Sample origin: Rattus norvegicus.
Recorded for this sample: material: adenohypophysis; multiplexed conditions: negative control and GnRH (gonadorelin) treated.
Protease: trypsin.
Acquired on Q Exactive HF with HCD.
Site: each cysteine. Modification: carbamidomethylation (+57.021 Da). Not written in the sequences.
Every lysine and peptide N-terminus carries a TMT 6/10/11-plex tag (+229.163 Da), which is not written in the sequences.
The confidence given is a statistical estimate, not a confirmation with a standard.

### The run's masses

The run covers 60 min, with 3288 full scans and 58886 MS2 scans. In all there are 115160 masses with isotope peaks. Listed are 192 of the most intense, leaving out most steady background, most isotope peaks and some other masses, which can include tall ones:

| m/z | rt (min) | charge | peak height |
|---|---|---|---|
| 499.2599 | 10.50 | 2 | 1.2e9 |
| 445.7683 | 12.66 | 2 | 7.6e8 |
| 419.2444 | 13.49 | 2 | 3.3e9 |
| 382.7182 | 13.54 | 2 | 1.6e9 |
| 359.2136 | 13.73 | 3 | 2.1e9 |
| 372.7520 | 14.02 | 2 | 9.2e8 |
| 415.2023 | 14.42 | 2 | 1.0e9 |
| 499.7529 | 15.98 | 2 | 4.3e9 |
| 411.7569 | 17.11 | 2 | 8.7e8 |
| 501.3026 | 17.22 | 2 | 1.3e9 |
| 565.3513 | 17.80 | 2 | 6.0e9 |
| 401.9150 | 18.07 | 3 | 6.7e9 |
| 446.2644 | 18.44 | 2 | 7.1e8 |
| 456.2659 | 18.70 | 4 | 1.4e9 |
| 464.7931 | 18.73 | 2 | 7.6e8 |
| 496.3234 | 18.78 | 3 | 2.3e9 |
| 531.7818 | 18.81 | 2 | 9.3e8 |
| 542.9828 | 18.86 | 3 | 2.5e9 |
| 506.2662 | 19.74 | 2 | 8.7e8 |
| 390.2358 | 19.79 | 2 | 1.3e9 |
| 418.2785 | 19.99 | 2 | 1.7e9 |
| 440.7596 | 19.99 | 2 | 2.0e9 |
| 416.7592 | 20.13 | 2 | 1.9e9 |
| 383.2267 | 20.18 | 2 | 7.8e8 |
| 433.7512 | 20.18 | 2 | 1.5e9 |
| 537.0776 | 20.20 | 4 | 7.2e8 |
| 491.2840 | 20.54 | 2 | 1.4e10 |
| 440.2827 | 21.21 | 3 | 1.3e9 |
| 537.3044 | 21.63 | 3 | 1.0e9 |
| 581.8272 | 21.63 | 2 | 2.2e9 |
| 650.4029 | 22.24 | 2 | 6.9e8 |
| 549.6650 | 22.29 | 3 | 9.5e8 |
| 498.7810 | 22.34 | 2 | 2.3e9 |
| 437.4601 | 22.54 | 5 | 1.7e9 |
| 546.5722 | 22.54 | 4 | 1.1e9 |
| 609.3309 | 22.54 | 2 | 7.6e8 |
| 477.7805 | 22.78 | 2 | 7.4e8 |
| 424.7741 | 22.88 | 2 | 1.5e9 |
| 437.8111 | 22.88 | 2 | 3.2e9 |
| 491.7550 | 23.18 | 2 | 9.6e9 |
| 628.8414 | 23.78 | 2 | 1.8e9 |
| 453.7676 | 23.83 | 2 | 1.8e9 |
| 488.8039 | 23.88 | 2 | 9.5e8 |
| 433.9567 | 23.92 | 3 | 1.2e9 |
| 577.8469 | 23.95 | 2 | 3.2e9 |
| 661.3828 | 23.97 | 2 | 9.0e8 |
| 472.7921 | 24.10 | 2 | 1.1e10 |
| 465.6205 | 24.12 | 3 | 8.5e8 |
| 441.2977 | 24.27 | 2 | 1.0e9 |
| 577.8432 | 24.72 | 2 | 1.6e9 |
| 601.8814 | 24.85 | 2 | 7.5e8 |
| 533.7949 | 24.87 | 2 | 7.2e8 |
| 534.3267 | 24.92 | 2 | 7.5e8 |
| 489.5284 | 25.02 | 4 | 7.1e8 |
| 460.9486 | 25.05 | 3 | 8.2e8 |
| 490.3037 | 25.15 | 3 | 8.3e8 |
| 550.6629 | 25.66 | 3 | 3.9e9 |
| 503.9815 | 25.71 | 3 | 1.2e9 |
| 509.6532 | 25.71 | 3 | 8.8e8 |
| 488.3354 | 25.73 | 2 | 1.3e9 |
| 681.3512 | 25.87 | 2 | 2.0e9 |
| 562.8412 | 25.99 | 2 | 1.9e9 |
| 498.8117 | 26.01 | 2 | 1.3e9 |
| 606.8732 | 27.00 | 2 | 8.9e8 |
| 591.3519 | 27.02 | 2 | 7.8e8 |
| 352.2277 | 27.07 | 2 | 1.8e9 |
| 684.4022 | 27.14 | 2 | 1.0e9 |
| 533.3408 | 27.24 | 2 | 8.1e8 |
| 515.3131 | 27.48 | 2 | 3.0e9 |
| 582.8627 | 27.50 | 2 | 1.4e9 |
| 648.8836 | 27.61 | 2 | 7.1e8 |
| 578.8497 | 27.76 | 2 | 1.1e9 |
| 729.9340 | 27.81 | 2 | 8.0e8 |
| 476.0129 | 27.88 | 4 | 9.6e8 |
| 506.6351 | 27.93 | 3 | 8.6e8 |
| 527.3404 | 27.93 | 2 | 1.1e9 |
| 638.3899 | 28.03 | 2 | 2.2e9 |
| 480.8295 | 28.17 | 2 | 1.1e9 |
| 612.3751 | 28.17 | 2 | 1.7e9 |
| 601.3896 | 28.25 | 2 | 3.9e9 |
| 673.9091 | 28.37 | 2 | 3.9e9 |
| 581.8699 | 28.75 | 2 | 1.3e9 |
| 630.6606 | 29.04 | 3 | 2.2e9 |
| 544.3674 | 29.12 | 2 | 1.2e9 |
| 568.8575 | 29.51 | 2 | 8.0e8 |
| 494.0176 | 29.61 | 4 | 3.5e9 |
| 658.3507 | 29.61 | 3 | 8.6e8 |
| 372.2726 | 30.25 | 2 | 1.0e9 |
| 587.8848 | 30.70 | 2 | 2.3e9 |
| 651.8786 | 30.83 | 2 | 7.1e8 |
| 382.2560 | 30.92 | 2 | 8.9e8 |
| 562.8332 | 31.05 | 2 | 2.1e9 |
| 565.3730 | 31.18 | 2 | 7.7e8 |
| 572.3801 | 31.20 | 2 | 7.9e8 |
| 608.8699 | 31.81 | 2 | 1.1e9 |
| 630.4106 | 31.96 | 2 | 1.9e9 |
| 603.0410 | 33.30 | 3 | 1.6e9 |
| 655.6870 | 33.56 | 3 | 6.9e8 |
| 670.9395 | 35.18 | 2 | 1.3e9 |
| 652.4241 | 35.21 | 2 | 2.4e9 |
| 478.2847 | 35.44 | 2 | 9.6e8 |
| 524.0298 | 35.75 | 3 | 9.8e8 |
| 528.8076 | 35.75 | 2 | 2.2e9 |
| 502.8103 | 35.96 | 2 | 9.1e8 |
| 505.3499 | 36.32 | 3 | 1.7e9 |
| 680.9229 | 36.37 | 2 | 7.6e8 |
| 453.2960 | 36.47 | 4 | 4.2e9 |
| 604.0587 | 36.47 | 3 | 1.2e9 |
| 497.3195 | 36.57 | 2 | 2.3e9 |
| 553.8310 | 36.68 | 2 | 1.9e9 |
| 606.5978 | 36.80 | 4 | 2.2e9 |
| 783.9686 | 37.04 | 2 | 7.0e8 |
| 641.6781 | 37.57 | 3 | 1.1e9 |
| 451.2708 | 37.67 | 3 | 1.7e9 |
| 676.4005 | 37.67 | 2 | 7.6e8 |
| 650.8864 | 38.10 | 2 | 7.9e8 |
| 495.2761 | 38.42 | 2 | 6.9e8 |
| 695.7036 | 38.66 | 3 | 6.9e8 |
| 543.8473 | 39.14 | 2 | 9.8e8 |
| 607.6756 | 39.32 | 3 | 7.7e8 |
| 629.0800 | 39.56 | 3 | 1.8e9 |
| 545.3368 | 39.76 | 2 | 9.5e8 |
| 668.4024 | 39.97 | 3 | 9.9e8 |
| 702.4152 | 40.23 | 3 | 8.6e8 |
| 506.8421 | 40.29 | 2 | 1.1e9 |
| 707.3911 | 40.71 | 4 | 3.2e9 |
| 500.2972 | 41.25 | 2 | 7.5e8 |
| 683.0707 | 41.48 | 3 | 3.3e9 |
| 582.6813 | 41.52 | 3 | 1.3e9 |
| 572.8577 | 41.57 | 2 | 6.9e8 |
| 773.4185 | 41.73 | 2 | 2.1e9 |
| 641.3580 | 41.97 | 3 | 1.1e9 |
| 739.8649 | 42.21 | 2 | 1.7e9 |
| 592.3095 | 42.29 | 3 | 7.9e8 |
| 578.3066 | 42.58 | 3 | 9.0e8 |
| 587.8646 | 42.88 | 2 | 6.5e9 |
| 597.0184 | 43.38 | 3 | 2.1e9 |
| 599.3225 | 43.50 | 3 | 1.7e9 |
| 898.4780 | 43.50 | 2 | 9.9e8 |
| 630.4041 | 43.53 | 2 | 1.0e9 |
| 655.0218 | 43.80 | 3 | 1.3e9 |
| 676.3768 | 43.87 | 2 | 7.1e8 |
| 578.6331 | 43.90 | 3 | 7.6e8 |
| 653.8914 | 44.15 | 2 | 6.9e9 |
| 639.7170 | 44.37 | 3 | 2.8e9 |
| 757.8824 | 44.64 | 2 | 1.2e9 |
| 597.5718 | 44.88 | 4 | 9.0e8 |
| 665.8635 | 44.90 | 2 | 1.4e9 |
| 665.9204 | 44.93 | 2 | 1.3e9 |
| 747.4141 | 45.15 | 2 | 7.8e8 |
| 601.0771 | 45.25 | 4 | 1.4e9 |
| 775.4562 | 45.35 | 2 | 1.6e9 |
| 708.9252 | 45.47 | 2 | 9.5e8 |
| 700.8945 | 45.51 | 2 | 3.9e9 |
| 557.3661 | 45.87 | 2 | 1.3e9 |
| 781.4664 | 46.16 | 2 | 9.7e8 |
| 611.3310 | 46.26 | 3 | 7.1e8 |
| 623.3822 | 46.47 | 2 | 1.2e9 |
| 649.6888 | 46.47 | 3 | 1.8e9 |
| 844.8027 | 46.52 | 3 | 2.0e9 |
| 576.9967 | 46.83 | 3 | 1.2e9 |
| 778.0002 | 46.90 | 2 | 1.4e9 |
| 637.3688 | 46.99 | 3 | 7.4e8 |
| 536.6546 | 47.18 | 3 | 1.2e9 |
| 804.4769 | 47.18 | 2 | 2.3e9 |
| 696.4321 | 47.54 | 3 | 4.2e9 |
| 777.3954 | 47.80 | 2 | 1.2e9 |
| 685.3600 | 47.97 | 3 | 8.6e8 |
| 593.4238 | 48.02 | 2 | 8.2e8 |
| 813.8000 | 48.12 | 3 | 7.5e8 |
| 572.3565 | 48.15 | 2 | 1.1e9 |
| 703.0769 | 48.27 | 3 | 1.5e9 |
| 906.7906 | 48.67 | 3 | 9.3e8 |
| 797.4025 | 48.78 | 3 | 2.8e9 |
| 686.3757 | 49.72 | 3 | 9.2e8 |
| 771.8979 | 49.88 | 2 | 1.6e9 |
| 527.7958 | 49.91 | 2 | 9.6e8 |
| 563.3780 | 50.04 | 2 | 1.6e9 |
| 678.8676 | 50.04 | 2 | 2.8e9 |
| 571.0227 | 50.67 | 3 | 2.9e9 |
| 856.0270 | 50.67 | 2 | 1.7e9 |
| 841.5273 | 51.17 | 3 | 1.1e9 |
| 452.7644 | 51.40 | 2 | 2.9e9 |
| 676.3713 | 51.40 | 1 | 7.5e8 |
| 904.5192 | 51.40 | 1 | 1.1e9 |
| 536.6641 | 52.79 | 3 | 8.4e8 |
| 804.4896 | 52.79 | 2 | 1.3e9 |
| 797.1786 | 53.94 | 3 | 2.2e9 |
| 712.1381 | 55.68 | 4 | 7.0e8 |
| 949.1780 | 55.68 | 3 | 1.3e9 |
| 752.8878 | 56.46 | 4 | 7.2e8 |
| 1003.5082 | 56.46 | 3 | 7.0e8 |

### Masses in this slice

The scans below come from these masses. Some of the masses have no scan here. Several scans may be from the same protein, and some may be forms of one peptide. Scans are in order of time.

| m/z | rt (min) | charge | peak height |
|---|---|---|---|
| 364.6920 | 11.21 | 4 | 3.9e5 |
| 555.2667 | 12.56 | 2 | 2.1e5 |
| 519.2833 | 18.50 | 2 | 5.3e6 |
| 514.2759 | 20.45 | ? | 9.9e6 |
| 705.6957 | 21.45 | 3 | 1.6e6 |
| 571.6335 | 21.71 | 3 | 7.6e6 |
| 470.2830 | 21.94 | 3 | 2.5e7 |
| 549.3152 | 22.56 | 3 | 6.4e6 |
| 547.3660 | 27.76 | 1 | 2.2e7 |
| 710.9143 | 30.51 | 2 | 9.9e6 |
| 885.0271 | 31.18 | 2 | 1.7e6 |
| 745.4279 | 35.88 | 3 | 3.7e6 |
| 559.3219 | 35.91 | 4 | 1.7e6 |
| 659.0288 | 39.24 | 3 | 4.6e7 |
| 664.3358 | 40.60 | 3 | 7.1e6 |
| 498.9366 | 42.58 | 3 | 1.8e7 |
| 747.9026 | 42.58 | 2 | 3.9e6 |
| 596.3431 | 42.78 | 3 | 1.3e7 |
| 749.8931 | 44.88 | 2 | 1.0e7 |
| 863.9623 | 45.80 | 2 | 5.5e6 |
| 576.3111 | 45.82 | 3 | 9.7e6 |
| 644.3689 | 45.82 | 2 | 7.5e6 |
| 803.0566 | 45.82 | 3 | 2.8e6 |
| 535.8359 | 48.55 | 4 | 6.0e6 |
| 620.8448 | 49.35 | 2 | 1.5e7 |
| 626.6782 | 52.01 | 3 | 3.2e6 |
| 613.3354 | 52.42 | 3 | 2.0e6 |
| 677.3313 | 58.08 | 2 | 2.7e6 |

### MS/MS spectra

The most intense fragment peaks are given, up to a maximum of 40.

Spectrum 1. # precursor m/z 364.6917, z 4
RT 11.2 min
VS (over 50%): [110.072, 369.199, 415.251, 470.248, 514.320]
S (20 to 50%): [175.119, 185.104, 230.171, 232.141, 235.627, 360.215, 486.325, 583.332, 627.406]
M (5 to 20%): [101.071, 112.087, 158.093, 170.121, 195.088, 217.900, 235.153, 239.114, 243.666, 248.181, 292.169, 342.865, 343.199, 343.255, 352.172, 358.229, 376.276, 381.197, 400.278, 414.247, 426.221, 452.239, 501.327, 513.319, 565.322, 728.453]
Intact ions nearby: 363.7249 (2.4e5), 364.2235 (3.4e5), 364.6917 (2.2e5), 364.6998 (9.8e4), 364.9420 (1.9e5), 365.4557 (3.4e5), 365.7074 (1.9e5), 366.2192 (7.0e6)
Ions assigned:
* 175.119 = y1+ +R
* 381.197 = b4++
* 158.093 = y1-NH3+
* 101.071 = imm Q
* 110.072 = imm H
* 112.087 = imm R-NH3
* 230.171 = whole tag
Putative peptide: HEHQLM(+15.99)LM(+15.99)R (strong, 90%)
Protein: Paraspeckle component 1 (Pspc1, Q4KLH4)

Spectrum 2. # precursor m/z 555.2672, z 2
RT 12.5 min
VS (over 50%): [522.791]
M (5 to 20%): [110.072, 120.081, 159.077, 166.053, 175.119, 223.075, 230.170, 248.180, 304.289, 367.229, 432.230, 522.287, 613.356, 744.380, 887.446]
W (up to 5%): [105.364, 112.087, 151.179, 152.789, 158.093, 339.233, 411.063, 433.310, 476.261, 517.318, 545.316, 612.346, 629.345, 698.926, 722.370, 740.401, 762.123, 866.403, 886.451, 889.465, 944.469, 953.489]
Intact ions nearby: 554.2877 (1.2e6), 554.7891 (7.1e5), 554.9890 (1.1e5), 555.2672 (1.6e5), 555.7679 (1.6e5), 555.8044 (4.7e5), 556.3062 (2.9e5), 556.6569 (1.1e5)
Ions assigned: nothing assigned
Putative peptide: no peptide assigned

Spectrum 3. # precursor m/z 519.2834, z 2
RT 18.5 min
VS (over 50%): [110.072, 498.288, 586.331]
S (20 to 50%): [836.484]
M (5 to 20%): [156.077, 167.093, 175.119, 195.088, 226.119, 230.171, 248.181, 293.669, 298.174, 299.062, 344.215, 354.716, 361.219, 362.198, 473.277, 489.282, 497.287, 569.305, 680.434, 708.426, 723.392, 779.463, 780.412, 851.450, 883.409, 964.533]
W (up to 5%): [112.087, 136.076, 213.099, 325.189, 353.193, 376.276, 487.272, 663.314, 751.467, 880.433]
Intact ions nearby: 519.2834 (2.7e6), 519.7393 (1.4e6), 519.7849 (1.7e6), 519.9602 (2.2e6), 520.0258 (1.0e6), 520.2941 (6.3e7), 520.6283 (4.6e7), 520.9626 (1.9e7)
Ions assigned:
* 175.119 = y1+ +R
* 112.087 = imm R-NH3
* 230.171 = whole tag
Putative peptide: EVFSGNR (weak, 60%); else GGSMRGSR via the M+1 peak (very weak, 5%)
Protein: Spermatogenesis associated, serine-rich 2 (Spats2, A0A8I6ANK6), if the peptide is right

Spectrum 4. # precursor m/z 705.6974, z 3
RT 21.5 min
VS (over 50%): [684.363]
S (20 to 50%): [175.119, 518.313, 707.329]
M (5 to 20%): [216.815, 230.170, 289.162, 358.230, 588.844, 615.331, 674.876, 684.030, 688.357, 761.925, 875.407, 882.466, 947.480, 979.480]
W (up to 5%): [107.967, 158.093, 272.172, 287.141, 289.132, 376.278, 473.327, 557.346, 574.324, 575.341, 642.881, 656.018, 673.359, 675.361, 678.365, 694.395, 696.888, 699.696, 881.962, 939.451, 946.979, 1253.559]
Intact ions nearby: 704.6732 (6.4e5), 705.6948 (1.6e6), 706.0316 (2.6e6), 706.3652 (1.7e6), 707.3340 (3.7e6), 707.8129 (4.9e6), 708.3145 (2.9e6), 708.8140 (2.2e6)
Ions assigned:
* 175.119 = y1+ +R
* 289.162 = y2+ +N
* 358.230 = b1+ +Q
* 615.331 = b3+ +QE
* 588.844 = b6++ +GFK
* 694.395 = b8++ +PN
* 158.093 = y1-NH3+
* 875.407 = y7-CH4SO+
* 684.363 = prec-CH4SO+++
* 699.696 = prec-H2O+++
* 230.170 = whole tag
Putative peptide: QQEGFKPNYM(+15.99)ENR (very strong, 99%)
Protein: Paraspeckle component 1 (Pspc1, Q4KLH4)

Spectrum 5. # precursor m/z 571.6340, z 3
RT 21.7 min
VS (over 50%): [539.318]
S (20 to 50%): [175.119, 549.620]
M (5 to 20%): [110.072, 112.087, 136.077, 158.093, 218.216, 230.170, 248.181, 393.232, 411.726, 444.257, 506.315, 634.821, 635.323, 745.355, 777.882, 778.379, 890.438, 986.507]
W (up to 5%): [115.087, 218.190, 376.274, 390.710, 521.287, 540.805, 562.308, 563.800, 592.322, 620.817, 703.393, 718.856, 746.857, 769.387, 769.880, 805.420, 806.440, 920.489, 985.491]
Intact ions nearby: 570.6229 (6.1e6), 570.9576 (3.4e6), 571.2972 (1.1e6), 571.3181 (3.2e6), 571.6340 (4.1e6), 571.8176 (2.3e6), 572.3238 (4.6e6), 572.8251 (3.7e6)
Ions assigned:
* 175.119 = y1+ +R
* 444.257 = y4+ +PAT
* 890.438 = y8+
* 393.232 = b1+ +Y
* 506.315 = b2+ +I
* 411.726 = b4++ +CR
* 634.821 = b8++
* 718.856 = b10++ +PA
* 769.387 = b11++ +T
* 158.093 = y1-NH3+
* 805.420 = b4-NH3+
* 112.087 = imm R-NH3
* 136.077 = imm Y
* 230.170 = whole tag
* 635.323 = b8++ iso1
Putative peptide: YICRPGYEPATR via the M+1 peak (very strong, 99%)
Protein: C4b-binding protein alpha chain (C4bpa, Q63514)

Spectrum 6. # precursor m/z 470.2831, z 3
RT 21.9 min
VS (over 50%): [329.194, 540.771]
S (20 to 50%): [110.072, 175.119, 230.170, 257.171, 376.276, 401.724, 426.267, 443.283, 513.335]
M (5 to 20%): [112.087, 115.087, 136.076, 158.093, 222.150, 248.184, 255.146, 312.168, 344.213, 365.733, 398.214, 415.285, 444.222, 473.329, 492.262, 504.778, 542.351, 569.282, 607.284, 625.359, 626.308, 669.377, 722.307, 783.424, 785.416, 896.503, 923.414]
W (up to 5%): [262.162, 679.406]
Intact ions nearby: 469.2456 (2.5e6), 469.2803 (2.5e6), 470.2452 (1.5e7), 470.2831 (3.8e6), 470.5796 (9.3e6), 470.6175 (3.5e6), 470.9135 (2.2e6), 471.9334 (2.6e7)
Ions assigned:
* 376.276 = y1+ +K
* 513.335 = y2+ +H
* 257.171 = y2++
* 344.213 = b1+ +N
* 443.283 = b2+ +V
* 669.377 = b4+ +PE
* 783.424 = b5+ +N
* 896.503 = b6+ +L
* 415.285 = a2+
* 110.072 = imm H
* 230.170 = whole tag
Putative peptide: NVPENLHK (very strong, 99%)
Protein: Endoribonuclease LACTB2 (Lactb2, Q561R9)

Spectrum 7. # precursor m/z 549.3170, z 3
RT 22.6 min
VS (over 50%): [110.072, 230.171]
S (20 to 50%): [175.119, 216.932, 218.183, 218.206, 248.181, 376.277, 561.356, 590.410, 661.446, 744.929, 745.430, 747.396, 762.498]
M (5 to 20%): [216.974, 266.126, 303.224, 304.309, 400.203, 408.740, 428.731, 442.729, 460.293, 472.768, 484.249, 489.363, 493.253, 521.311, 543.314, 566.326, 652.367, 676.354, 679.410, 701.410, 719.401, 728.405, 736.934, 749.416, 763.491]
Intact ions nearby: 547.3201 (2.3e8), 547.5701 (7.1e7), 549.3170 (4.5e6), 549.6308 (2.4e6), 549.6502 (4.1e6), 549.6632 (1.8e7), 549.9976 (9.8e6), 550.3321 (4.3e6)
Ions assigned:
* 376.277 = y1+ +K
* 489.363 = y2+ +I
* 590.410 = y3+ +T
* 661.446 = y4+ +A
* 762.498 = y5+ +T
* 676.354 = b4+
* 747.396 = b5+ +A
* 442.729 = b6++ +H
* 493.253 = b7++ +T
* 484.249 = b7-H2O++
* 719.401 = a5+
* 543.314 = prec-H2O+++
* 266.126 = internal GAH
* 110.072 = imm H
* 230.171 = whole tag
Putative peptide: EYPGAHTATIK (very strong, 99%)
Protein: Glutamate receptor 2 (Gria2, P19491)

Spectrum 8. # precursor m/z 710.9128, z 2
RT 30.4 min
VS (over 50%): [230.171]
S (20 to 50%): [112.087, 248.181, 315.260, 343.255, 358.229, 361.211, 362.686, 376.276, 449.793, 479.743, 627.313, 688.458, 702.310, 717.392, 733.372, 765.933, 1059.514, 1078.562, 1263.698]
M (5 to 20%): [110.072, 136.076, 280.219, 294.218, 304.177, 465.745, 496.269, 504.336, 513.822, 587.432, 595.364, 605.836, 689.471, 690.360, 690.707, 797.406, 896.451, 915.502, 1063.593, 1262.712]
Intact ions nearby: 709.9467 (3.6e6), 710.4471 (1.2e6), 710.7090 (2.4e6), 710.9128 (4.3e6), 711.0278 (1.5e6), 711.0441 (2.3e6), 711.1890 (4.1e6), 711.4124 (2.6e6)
Ions assigned:
* 376.276 = y1+ +K
* 915.502 = y6+
* 1078.562 = y7+ +Y
* 343.255 = b1+ +L
* 315.260 = a1+
* 136.076 = imm Y
* 230.171 = whole tag
Putative peptide: LYSTYSTK (weak, 40%); else IYSTTSYK (very weak, 20%)
Protein: Phosphatidylinositol-glycan-specific phospholipase D (Gpld1, Q8R2H5), if the peptide is right

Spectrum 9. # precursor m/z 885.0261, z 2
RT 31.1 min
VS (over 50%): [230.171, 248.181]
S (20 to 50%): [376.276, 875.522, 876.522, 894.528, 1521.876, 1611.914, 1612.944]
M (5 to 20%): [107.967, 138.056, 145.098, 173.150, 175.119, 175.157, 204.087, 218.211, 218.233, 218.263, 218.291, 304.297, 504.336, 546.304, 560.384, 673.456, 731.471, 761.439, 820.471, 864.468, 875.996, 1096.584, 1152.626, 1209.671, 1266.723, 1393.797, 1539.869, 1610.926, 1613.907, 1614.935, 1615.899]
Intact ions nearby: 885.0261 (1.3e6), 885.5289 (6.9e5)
Ions assigned: nothing assigned
Putative peptide: unassigned

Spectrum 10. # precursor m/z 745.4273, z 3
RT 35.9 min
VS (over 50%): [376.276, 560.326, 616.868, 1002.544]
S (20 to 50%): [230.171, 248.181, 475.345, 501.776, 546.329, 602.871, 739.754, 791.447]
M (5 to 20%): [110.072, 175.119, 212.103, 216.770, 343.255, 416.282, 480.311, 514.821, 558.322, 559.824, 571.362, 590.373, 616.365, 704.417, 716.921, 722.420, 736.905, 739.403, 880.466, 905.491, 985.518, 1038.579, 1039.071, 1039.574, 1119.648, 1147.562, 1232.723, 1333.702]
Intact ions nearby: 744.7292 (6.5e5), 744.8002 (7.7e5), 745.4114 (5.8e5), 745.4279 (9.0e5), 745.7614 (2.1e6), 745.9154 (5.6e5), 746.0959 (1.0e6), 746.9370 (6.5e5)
Ions assigned:
* 376.276 = y1+ +K
* 475.345 = y2+ +V
* 590.373 = y3+ +D
* 704.417 = y4+ +N
* 791.447 = y5+ +S
* 905.491 = y6+ +N
* 1002.544 = y7+ +P
* 501.776 = y7++
* 558.322 = y8++ +L
* 416.282 = b3++ +KLM
* 480.311 = b4++ +Q
* 1119.648 = b5+ +C
* 560.326 = b5++
* 1232.723 = b6+ +L
* 616.868 = b6++
* 722.420 = b8++ +PN
* 880.466 = b11++ +SND
* 985.518 = y7-NH3+
* 739.754 = prec-NH3+++
* 212.103 = internal PN
* 230.171 = whole tag
Putative peptide: KLMQCLPNSNDVK (very strong, 99%)
Protein: C4b-binding protein alpha chain (C4bpa, Q63514)

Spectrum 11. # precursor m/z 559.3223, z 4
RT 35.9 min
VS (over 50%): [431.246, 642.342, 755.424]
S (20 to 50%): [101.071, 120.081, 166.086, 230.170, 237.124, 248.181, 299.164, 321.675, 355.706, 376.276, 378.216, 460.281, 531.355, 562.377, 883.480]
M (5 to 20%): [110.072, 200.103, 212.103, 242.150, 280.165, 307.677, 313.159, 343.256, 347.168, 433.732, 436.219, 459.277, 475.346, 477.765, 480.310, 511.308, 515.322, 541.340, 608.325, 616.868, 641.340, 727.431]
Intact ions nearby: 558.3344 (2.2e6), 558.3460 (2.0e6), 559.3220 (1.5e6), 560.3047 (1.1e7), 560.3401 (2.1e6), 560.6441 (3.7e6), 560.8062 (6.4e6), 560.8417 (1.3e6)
The same neutral mass as scan 10, at another charge and at about the same time. Recurring here: scan 10's b4++, b6++, y1+ and y2+.
Ions assigned:
* 376.276 = y1+ +K
* 475.346 = y2+ +V
* 480.310 = b4++
* 616.868 = b6++ +CL
* 101.071 = imm Q
* 230.170 = whole tag
Putative peptide: KLMQCLPNSNDVK (strong, 90%)
Protein: C4b-binding protein alpha chain (C4bpa, Q63514)

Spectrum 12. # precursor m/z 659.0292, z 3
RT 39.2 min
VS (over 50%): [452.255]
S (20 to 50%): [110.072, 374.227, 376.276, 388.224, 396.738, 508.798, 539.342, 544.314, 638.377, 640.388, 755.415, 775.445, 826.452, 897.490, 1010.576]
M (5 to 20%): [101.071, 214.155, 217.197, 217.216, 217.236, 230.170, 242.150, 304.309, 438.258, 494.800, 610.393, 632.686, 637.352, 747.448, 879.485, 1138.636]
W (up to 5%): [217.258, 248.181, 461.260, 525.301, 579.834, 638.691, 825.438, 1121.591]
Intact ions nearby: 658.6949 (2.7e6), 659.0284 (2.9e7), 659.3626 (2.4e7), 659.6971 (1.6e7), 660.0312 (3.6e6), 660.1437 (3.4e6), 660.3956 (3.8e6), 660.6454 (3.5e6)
Ions assigned: nothing assigned
Putative peptide: none found

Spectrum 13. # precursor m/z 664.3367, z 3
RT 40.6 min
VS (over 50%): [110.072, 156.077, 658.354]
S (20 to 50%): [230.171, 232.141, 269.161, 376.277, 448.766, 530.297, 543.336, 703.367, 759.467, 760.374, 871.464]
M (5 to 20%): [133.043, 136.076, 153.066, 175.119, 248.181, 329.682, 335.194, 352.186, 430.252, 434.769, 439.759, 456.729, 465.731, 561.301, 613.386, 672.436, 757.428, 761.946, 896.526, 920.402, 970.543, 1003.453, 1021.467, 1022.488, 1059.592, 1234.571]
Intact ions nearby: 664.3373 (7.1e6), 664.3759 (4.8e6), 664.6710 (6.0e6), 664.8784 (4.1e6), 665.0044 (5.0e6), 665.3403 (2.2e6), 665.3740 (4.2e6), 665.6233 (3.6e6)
Ions assigned:
* 175.119 = y1+ +R
* 232.141 = y2+ +G
* 561.301 = y5+ +TLD
* 658.354 = y6+ +P
* 329.682 = y6++
* 757.428 = y7+ +V
* 871.464 = y8+ +N
* 970.543 = y9+ +V
* 430.252 = b2+ +EA
* 543.336 = b3+ +L
* 703.367 = b4+ +C
* 1021.467 = b7+ +GCT
* 1234.571 = b9+ +VN
* 1003.453 = b7-H2O+
* 133.043 = imm C(cam)
* 230.171 = whole tag
Putative peptide: EALCGCTVNVPTLDGR (very strong, 99%)
Protein: DnaJ heat shock protein family (Hsp40) member B1 (Dnajb1, D3ZUU5)

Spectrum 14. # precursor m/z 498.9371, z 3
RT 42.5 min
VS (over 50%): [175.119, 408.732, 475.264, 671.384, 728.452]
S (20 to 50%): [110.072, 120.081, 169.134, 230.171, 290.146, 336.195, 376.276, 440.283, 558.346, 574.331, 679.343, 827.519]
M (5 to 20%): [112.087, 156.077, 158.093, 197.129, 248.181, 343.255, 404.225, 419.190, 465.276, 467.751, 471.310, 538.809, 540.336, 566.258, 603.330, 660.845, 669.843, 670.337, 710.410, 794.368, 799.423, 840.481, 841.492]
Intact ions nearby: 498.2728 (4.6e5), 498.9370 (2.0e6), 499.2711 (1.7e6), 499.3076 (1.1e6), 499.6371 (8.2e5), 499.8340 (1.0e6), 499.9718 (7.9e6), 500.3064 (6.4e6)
Ions assigned:
* 175.119 = y1+ +R
* 290.146 = y2+ +D
* 419.190 = y3+ +E
* 566.258 = y4+ +F
* 679.343 = y5+ +I
* 158.093 = y1-NH3+
* 799.423 = b5-NH3+
* 112.087 = imm R-NH3
* 120.081 = imm F
* 230.171 = whole tag
Putative peptide: QPLM(+15.99)TIFEDR (strong, 90%)
Protein: Rho-GAP domain-containing protein (AABR07009260.1, A0A0G2JUU1)

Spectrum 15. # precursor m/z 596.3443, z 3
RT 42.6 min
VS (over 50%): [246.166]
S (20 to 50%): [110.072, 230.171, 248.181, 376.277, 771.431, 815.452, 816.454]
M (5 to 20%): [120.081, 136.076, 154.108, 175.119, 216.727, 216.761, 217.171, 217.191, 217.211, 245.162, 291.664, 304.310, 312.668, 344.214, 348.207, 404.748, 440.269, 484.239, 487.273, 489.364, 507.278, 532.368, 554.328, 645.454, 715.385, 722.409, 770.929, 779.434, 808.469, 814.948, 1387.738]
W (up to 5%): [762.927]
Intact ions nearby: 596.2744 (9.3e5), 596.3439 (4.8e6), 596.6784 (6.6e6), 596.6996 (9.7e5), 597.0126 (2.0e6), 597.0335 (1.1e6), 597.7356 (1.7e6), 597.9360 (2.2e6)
Ions assigned: nothing assigned
Putative peptide: unidentified

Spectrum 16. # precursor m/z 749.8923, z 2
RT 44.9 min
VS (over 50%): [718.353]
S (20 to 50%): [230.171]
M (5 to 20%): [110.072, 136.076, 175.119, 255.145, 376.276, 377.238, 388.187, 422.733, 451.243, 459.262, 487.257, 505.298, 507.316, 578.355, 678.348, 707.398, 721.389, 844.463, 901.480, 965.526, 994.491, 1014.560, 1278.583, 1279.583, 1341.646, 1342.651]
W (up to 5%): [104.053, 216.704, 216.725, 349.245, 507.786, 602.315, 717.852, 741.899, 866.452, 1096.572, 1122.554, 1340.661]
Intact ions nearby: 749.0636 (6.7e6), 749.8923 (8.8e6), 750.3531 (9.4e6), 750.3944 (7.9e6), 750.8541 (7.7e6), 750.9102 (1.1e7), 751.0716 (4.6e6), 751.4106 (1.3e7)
Ions assigned:
* 175.119 = y1+ +R
* 994.491 = y8+
* 1122.554 = y9+ +Q
* 377.238 = b1+ +F
* 505.298 = b2+ +Q
* 866.452 = b5+ +PTY
* 965.526 = b6+ +V
* 1096.572 = b7+ +M
* 255.145 = y2-NH3+
* 349.245 = a1+
* 104.053 = imm M
* 136.076 = imm Y
* 230.171 = whole tag
Putative peptide: FQPTYVMMPR (very strong, 99%)
Protein: Plasma protease C1 inhibitor (Serping1, Q6P734)

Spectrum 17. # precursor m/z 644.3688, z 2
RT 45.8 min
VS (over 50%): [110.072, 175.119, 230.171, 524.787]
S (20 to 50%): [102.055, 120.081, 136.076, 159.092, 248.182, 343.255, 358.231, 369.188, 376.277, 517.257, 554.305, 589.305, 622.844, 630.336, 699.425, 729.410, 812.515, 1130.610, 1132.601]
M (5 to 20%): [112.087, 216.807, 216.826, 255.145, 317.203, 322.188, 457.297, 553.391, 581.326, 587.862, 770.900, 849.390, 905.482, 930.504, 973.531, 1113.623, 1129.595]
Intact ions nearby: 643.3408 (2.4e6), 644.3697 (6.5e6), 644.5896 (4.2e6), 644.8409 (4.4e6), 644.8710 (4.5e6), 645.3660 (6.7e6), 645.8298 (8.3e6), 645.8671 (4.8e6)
Ions assigned:
* 175.119 = y1+ +R
* 589.305 = y4+ +LWD
* 930.504 = y7+ +VLE
* 358.231 = b1+ +Q
* 457.297 = b2+ +V
* 699.425 = b4+ +LE
* 812.515 = b5+ +L
* 1113.623 = b7+ +WD
* 102.055 = imm E
* 112.087 = imm R-NH3
* 159.092 = imm W
* 230.171 = whole tag
Putative peptide: QVLELWDR (very strong, 99%)
Protein: Transmembrane protein 245 (Tmem245, D3ZXD8)

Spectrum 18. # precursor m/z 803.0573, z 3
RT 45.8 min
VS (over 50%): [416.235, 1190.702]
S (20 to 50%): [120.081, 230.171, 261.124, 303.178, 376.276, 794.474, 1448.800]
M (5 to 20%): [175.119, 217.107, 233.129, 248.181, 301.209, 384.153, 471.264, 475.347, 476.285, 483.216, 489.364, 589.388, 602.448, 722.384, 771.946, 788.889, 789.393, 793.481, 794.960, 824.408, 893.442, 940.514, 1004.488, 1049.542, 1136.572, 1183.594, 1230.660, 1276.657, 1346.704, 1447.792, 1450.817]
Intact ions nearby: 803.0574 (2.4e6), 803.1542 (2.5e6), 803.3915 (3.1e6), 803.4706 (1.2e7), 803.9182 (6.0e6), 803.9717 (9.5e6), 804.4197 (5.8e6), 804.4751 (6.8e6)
Ions assigned:
* 175.119 = y1+ +R
* 476.285 = y4+ +STI
* 940.514 = y8+
* 1183.594 = y10+ +DQ
* 722.384 = y12++ +FL
* 120.081 = imm F
* 230.171 = whole tag
Putative peptide: NPM(+15.99)CDTFLDQSTYISTIR (strong, 90%)
Protein: Nuclear RNA export factor 1 (Nxf1, O88984)

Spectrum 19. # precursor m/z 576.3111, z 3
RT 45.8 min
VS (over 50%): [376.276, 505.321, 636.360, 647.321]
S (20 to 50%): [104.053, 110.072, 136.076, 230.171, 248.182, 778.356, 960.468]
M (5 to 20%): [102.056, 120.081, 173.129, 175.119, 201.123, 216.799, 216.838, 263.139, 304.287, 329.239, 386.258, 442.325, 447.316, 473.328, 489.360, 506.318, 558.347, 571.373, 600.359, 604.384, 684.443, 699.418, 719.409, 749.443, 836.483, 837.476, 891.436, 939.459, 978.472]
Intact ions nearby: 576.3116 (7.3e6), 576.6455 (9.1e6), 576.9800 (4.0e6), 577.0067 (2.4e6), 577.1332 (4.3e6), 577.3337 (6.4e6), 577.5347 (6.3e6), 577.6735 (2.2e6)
Ions assigned:
* 376.276 = y1+ +K
* 505.321 = y2+ +E
* 636.360 = y3+ +M
* 749.443 = y4+ +I
* 836.483 = y5+ +S
* 647.321 = b4+
* 778.356 = b5+ +M
* 891.436 = b6+ +L
* 978.472 = b7+ +S
* 960.468 = b7-H2O+
* 173.129 = internal LS-CO
* 201.123 = internal LS
* 102.056 = imm E
* 104.053 = imm M
* 230.171 = whole tag
Putative peptide: SSQDMLSIMEK (very strong, 99%)
Protein: Plasma protease C1 inhibitor (Serping1, Q6P734)

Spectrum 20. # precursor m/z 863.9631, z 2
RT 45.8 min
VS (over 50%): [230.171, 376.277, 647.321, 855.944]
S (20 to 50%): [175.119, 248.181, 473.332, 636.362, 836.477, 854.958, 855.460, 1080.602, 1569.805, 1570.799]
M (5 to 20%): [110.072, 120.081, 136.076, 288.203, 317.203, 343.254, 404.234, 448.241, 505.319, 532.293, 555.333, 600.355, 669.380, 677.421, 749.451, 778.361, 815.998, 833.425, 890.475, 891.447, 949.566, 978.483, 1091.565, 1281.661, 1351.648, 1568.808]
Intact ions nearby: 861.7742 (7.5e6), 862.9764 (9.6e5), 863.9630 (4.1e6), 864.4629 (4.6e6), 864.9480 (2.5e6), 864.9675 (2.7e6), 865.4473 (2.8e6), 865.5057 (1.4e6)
The same neutral mass as scan 19, in a different charge state and at about the same time. Recurring here: scan 19's b5+, b6+, b7+, y1+, y2+, y3+, y4+ and y5+.
Ions assigned:
* 376.277 = y1+ +K
* 505.319 = y2+ +E
* 636.362 = y3+ +M
* 749.451 = y4+ +I
* 836.477 = y5+ +S
* 949.566 = y6+ +L
* 1080.602 = y7+ +M
* 317.203 = b1+ +S
* 404.234 = b2+ +S
* 532.293 = b3+ +Q
* 647.321 = b4+ +D
* 778.361 = b5+ +M
* 891.447 = b6+ +L
* 978.483 = b7+ +S
* 1091.565 = b8+ +I
* 1351.648 = b10+ +ME
* 854.958 = prec-H2O++
* 230.171 = whole tag
* 855.460 = prec-H2O++ iso1
Putative peptide: SSQDMLSIMEK (very strong, 99%)
Protein: Plasma protease C1 inhibitor (Serping1, Q6P734)

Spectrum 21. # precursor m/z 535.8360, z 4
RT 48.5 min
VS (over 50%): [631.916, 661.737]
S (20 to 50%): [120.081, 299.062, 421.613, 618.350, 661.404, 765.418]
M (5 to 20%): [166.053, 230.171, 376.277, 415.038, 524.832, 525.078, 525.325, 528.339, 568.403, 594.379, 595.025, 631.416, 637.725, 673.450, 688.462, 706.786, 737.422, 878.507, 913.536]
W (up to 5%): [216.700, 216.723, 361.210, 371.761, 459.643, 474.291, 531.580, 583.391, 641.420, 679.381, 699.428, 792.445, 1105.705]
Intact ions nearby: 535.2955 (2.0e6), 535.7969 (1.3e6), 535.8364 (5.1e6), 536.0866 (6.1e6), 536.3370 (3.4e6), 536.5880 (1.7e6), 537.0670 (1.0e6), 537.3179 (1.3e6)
Ions assigned:
* 376.277 = y1+ +K
* 361.210 = b1+ +M
* 474.291 = b2+ +I
* 531.580 = prec-NH3++++
* 230.171 = whole tag
Putative peptide: MISTTSKEAKK (weak, 40%)
Protein: Bromodomain PHD finger transcription factor (Bptf, A0A8I5ZVH2), if the peptide is right

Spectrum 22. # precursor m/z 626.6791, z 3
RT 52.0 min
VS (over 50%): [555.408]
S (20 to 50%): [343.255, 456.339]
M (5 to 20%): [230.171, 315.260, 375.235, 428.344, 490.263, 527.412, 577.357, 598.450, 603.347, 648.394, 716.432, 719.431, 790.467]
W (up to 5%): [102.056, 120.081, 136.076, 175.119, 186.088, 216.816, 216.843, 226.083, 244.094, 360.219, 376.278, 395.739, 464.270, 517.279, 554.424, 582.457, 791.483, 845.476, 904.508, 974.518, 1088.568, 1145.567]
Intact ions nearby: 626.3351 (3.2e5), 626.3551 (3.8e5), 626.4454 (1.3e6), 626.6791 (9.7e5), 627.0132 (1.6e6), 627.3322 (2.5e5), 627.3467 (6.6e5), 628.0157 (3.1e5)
Ions assigned:
* 175.119 = y1+ +R
* 375.235 = y3+ +SL
* 490.263 = y4+ +D
* 603.347 = y5+ +L
* 716.432 = y6+ +I
* 845.476 = y7+ +E
* 974.518 = y8+ +E
* 1088.568 = y9+ +N
* 464.270 = b2+ +SF
* 577.357 = b3+ +L
* 648.394 = b4+ +A
* 719.431 = b5+ +A
* 790.467 = b6+ +A
* 904.508 = b7+ +N
* 1145.567 = b9-NH3+
* 102.056 = imm E
* 120.081 = imm F
* 230.171 = whole tag
Putative peptide: SFLAAANEEILDSLR (very strong, 99%)
Protein: Bromodomain PHD finger transcription factor (Bptf, A0A8I5ZVH2)

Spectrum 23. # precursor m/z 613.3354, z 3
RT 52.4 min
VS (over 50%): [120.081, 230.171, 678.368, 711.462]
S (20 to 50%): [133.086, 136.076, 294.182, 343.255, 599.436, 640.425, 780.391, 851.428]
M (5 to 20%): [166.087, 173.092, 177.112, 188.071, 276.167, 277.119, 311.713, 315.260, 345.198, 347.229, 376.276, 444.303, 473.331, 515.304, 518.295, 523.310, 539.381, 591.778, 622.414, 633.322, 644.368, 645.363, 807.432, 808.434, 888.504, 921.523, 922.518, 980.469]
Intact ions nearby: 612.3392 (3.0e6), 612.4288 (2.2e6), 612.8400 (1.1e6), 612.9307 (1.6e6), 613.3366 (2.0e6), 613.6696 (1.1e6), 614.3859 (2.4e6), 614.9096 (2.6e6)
Ions assigned:
* 276.167 = y2+ +TR
* 518.295 = y4+ +LE
* 633.322 = y5+ +D
* 780.391 = y6+ +F
* 851.428 = y7+ +A
* 980.469 = y8+ +E
* 343.255 = b1+ +L
* 539.381 = b3+ +PV
* 640.425 = b4+ +T
* 711.462 = b5+ +A
* 622.414 = b4-H2O+
* 315.260 = a1+
* 173.092 = internal TA
* 277.119 = internal FE
* 120.081 = imm F
* 230.171 = whole tag
Putative peptide: LPVTAFEAFDLETR (very strong, 99%)
Protein: Kelch domain-containing protein 8B (Klhdc8b, Q5XIA9)

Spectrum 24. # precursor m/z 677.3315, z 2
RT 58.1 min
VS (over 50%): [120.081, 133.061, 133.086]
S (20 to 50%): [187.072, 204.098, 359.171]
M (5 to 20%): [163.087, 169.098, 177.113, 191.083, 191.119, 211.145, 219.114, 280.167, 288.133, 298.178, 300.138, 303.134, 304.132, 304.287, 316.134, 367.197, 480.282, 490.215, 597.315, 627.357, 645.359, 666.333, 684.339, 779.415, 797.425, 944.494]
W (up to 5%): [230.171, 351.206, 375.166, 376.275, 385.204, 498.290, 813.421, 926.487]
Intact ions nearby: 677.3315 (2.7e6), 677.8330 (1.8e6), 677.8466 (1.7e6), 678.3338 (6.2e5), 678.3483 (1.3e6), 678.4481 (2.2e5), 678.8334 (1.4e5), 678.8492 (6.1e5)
Ions assigned: nothing assigned
Putative peptide: unidentified

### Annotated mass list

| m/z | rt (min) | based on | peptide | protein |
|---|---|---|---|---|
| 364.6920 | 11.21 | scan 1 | HEHQLM(+15.99)LM(+15.99)R | Pspc1 |
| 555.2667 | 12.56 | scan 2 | unlabelled | - |
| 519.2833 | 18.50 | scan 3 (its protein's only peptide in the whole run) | EVFSGNR (uncertain) | Spats2, if the peptide is right (rests on one peptide) |
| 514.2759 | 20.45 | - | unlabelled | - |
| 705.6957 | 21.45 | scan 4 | QQEGFKPNYM(+15.99)ENR | Pspc1 |
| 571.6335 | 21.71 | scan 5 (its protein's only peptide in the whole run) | YICRPGYEPATR via the M+1 peak | C4bpa (rests on one peptide) |
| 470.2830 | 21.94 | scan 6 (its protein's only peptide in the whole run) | NVPENLHK | Lactb2 (rests on one peptide) |
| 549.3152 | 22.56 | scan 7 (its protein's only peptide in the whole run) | EYPGAHTATIK | Gria2 (rests on one peptide) |
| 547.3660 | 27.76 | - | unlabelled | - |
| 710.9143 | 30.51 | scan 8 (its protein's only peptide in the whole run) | LYSTYSTK (only a guess) | Gpld1, if the peptide is right (rests on one peptide) |
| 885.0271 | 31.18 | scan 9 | unlabelled | - |
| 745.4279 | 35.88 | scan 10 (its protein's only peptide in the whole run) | KLMQCLPNSNDVK | C4bpa (rests on one peptide) |
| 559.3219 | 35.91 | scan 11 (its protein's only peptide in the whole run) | KLMQCLPNSNDVK | C4bpa (rests on one peptide) |
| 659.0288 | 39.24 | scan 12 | unlabelled | - |
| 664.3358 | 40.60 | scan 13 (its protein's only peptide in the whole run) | EALCGCTVNVPTLDGR | Dnajb1 (rests on one peptide) |
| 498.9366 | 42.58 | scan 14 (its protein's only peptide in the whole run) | QPLM(+15.99)TIFEDR | Rho-GAP domain-containing protein (A0A0G2JUU1) (rests on one peptide) |
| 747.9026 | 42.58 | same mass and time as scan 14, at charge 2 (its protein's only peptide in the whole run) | QPLM(+15.99)TIFEDR | Rho-GAP domain-containing protein (A0A0G2JUU1) (rests on one peptide) |
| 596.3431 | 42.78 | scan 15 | unlabelled | - |
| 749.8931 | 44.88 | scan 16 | FQPTYVMMPR | Serping1 |
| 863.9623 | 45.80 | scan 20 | SSQDMLSIMEK | Serping1 |
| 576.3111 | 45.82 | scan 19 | SSQDMLSIMEK | Serping1 |
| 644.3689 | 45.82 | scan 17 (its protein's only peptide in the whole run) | QVLELWDR | Tmem245 (rests on one peptide) |
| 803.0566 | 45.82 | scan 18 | NPM(+15.99)CDTFLDQSTYISTIR | Nxf1 |
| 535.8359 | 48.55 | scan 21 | MISTTSKEAKK (only a guess) | Bptf, if the peptide is right |
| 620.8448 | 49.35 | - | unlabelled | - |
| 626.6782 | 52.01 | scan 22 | SFLAAANEEILDSLR | Bptf |
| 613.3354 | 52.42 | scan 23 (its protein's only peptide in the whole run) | LPVTAFEAFDLETR | Klhdc8b (rests on one peptide) |
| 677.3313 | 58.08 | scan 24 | unlabelled | - |

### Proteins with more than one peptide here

- Scans 1 and 4: 2 peptides of Paraspeckle component 1 (Pspc1, Q4KLH4). These scans cover residues 312-320 and 374-386 of its 522 residues.
- Scans 5, 10 and 11: 2 peptides of C4b-binding protein alpha chain (C4bpa, Q63514). These scans cover residues 294-305 and 517-529 of its 558 residues.
- Scans 16, 19 and 20: 2 peptides of Plasma protease C1 inhibitor (Serping1, Q6P734). These scans cover residues 395-404 and 409-419 of its 504 residues.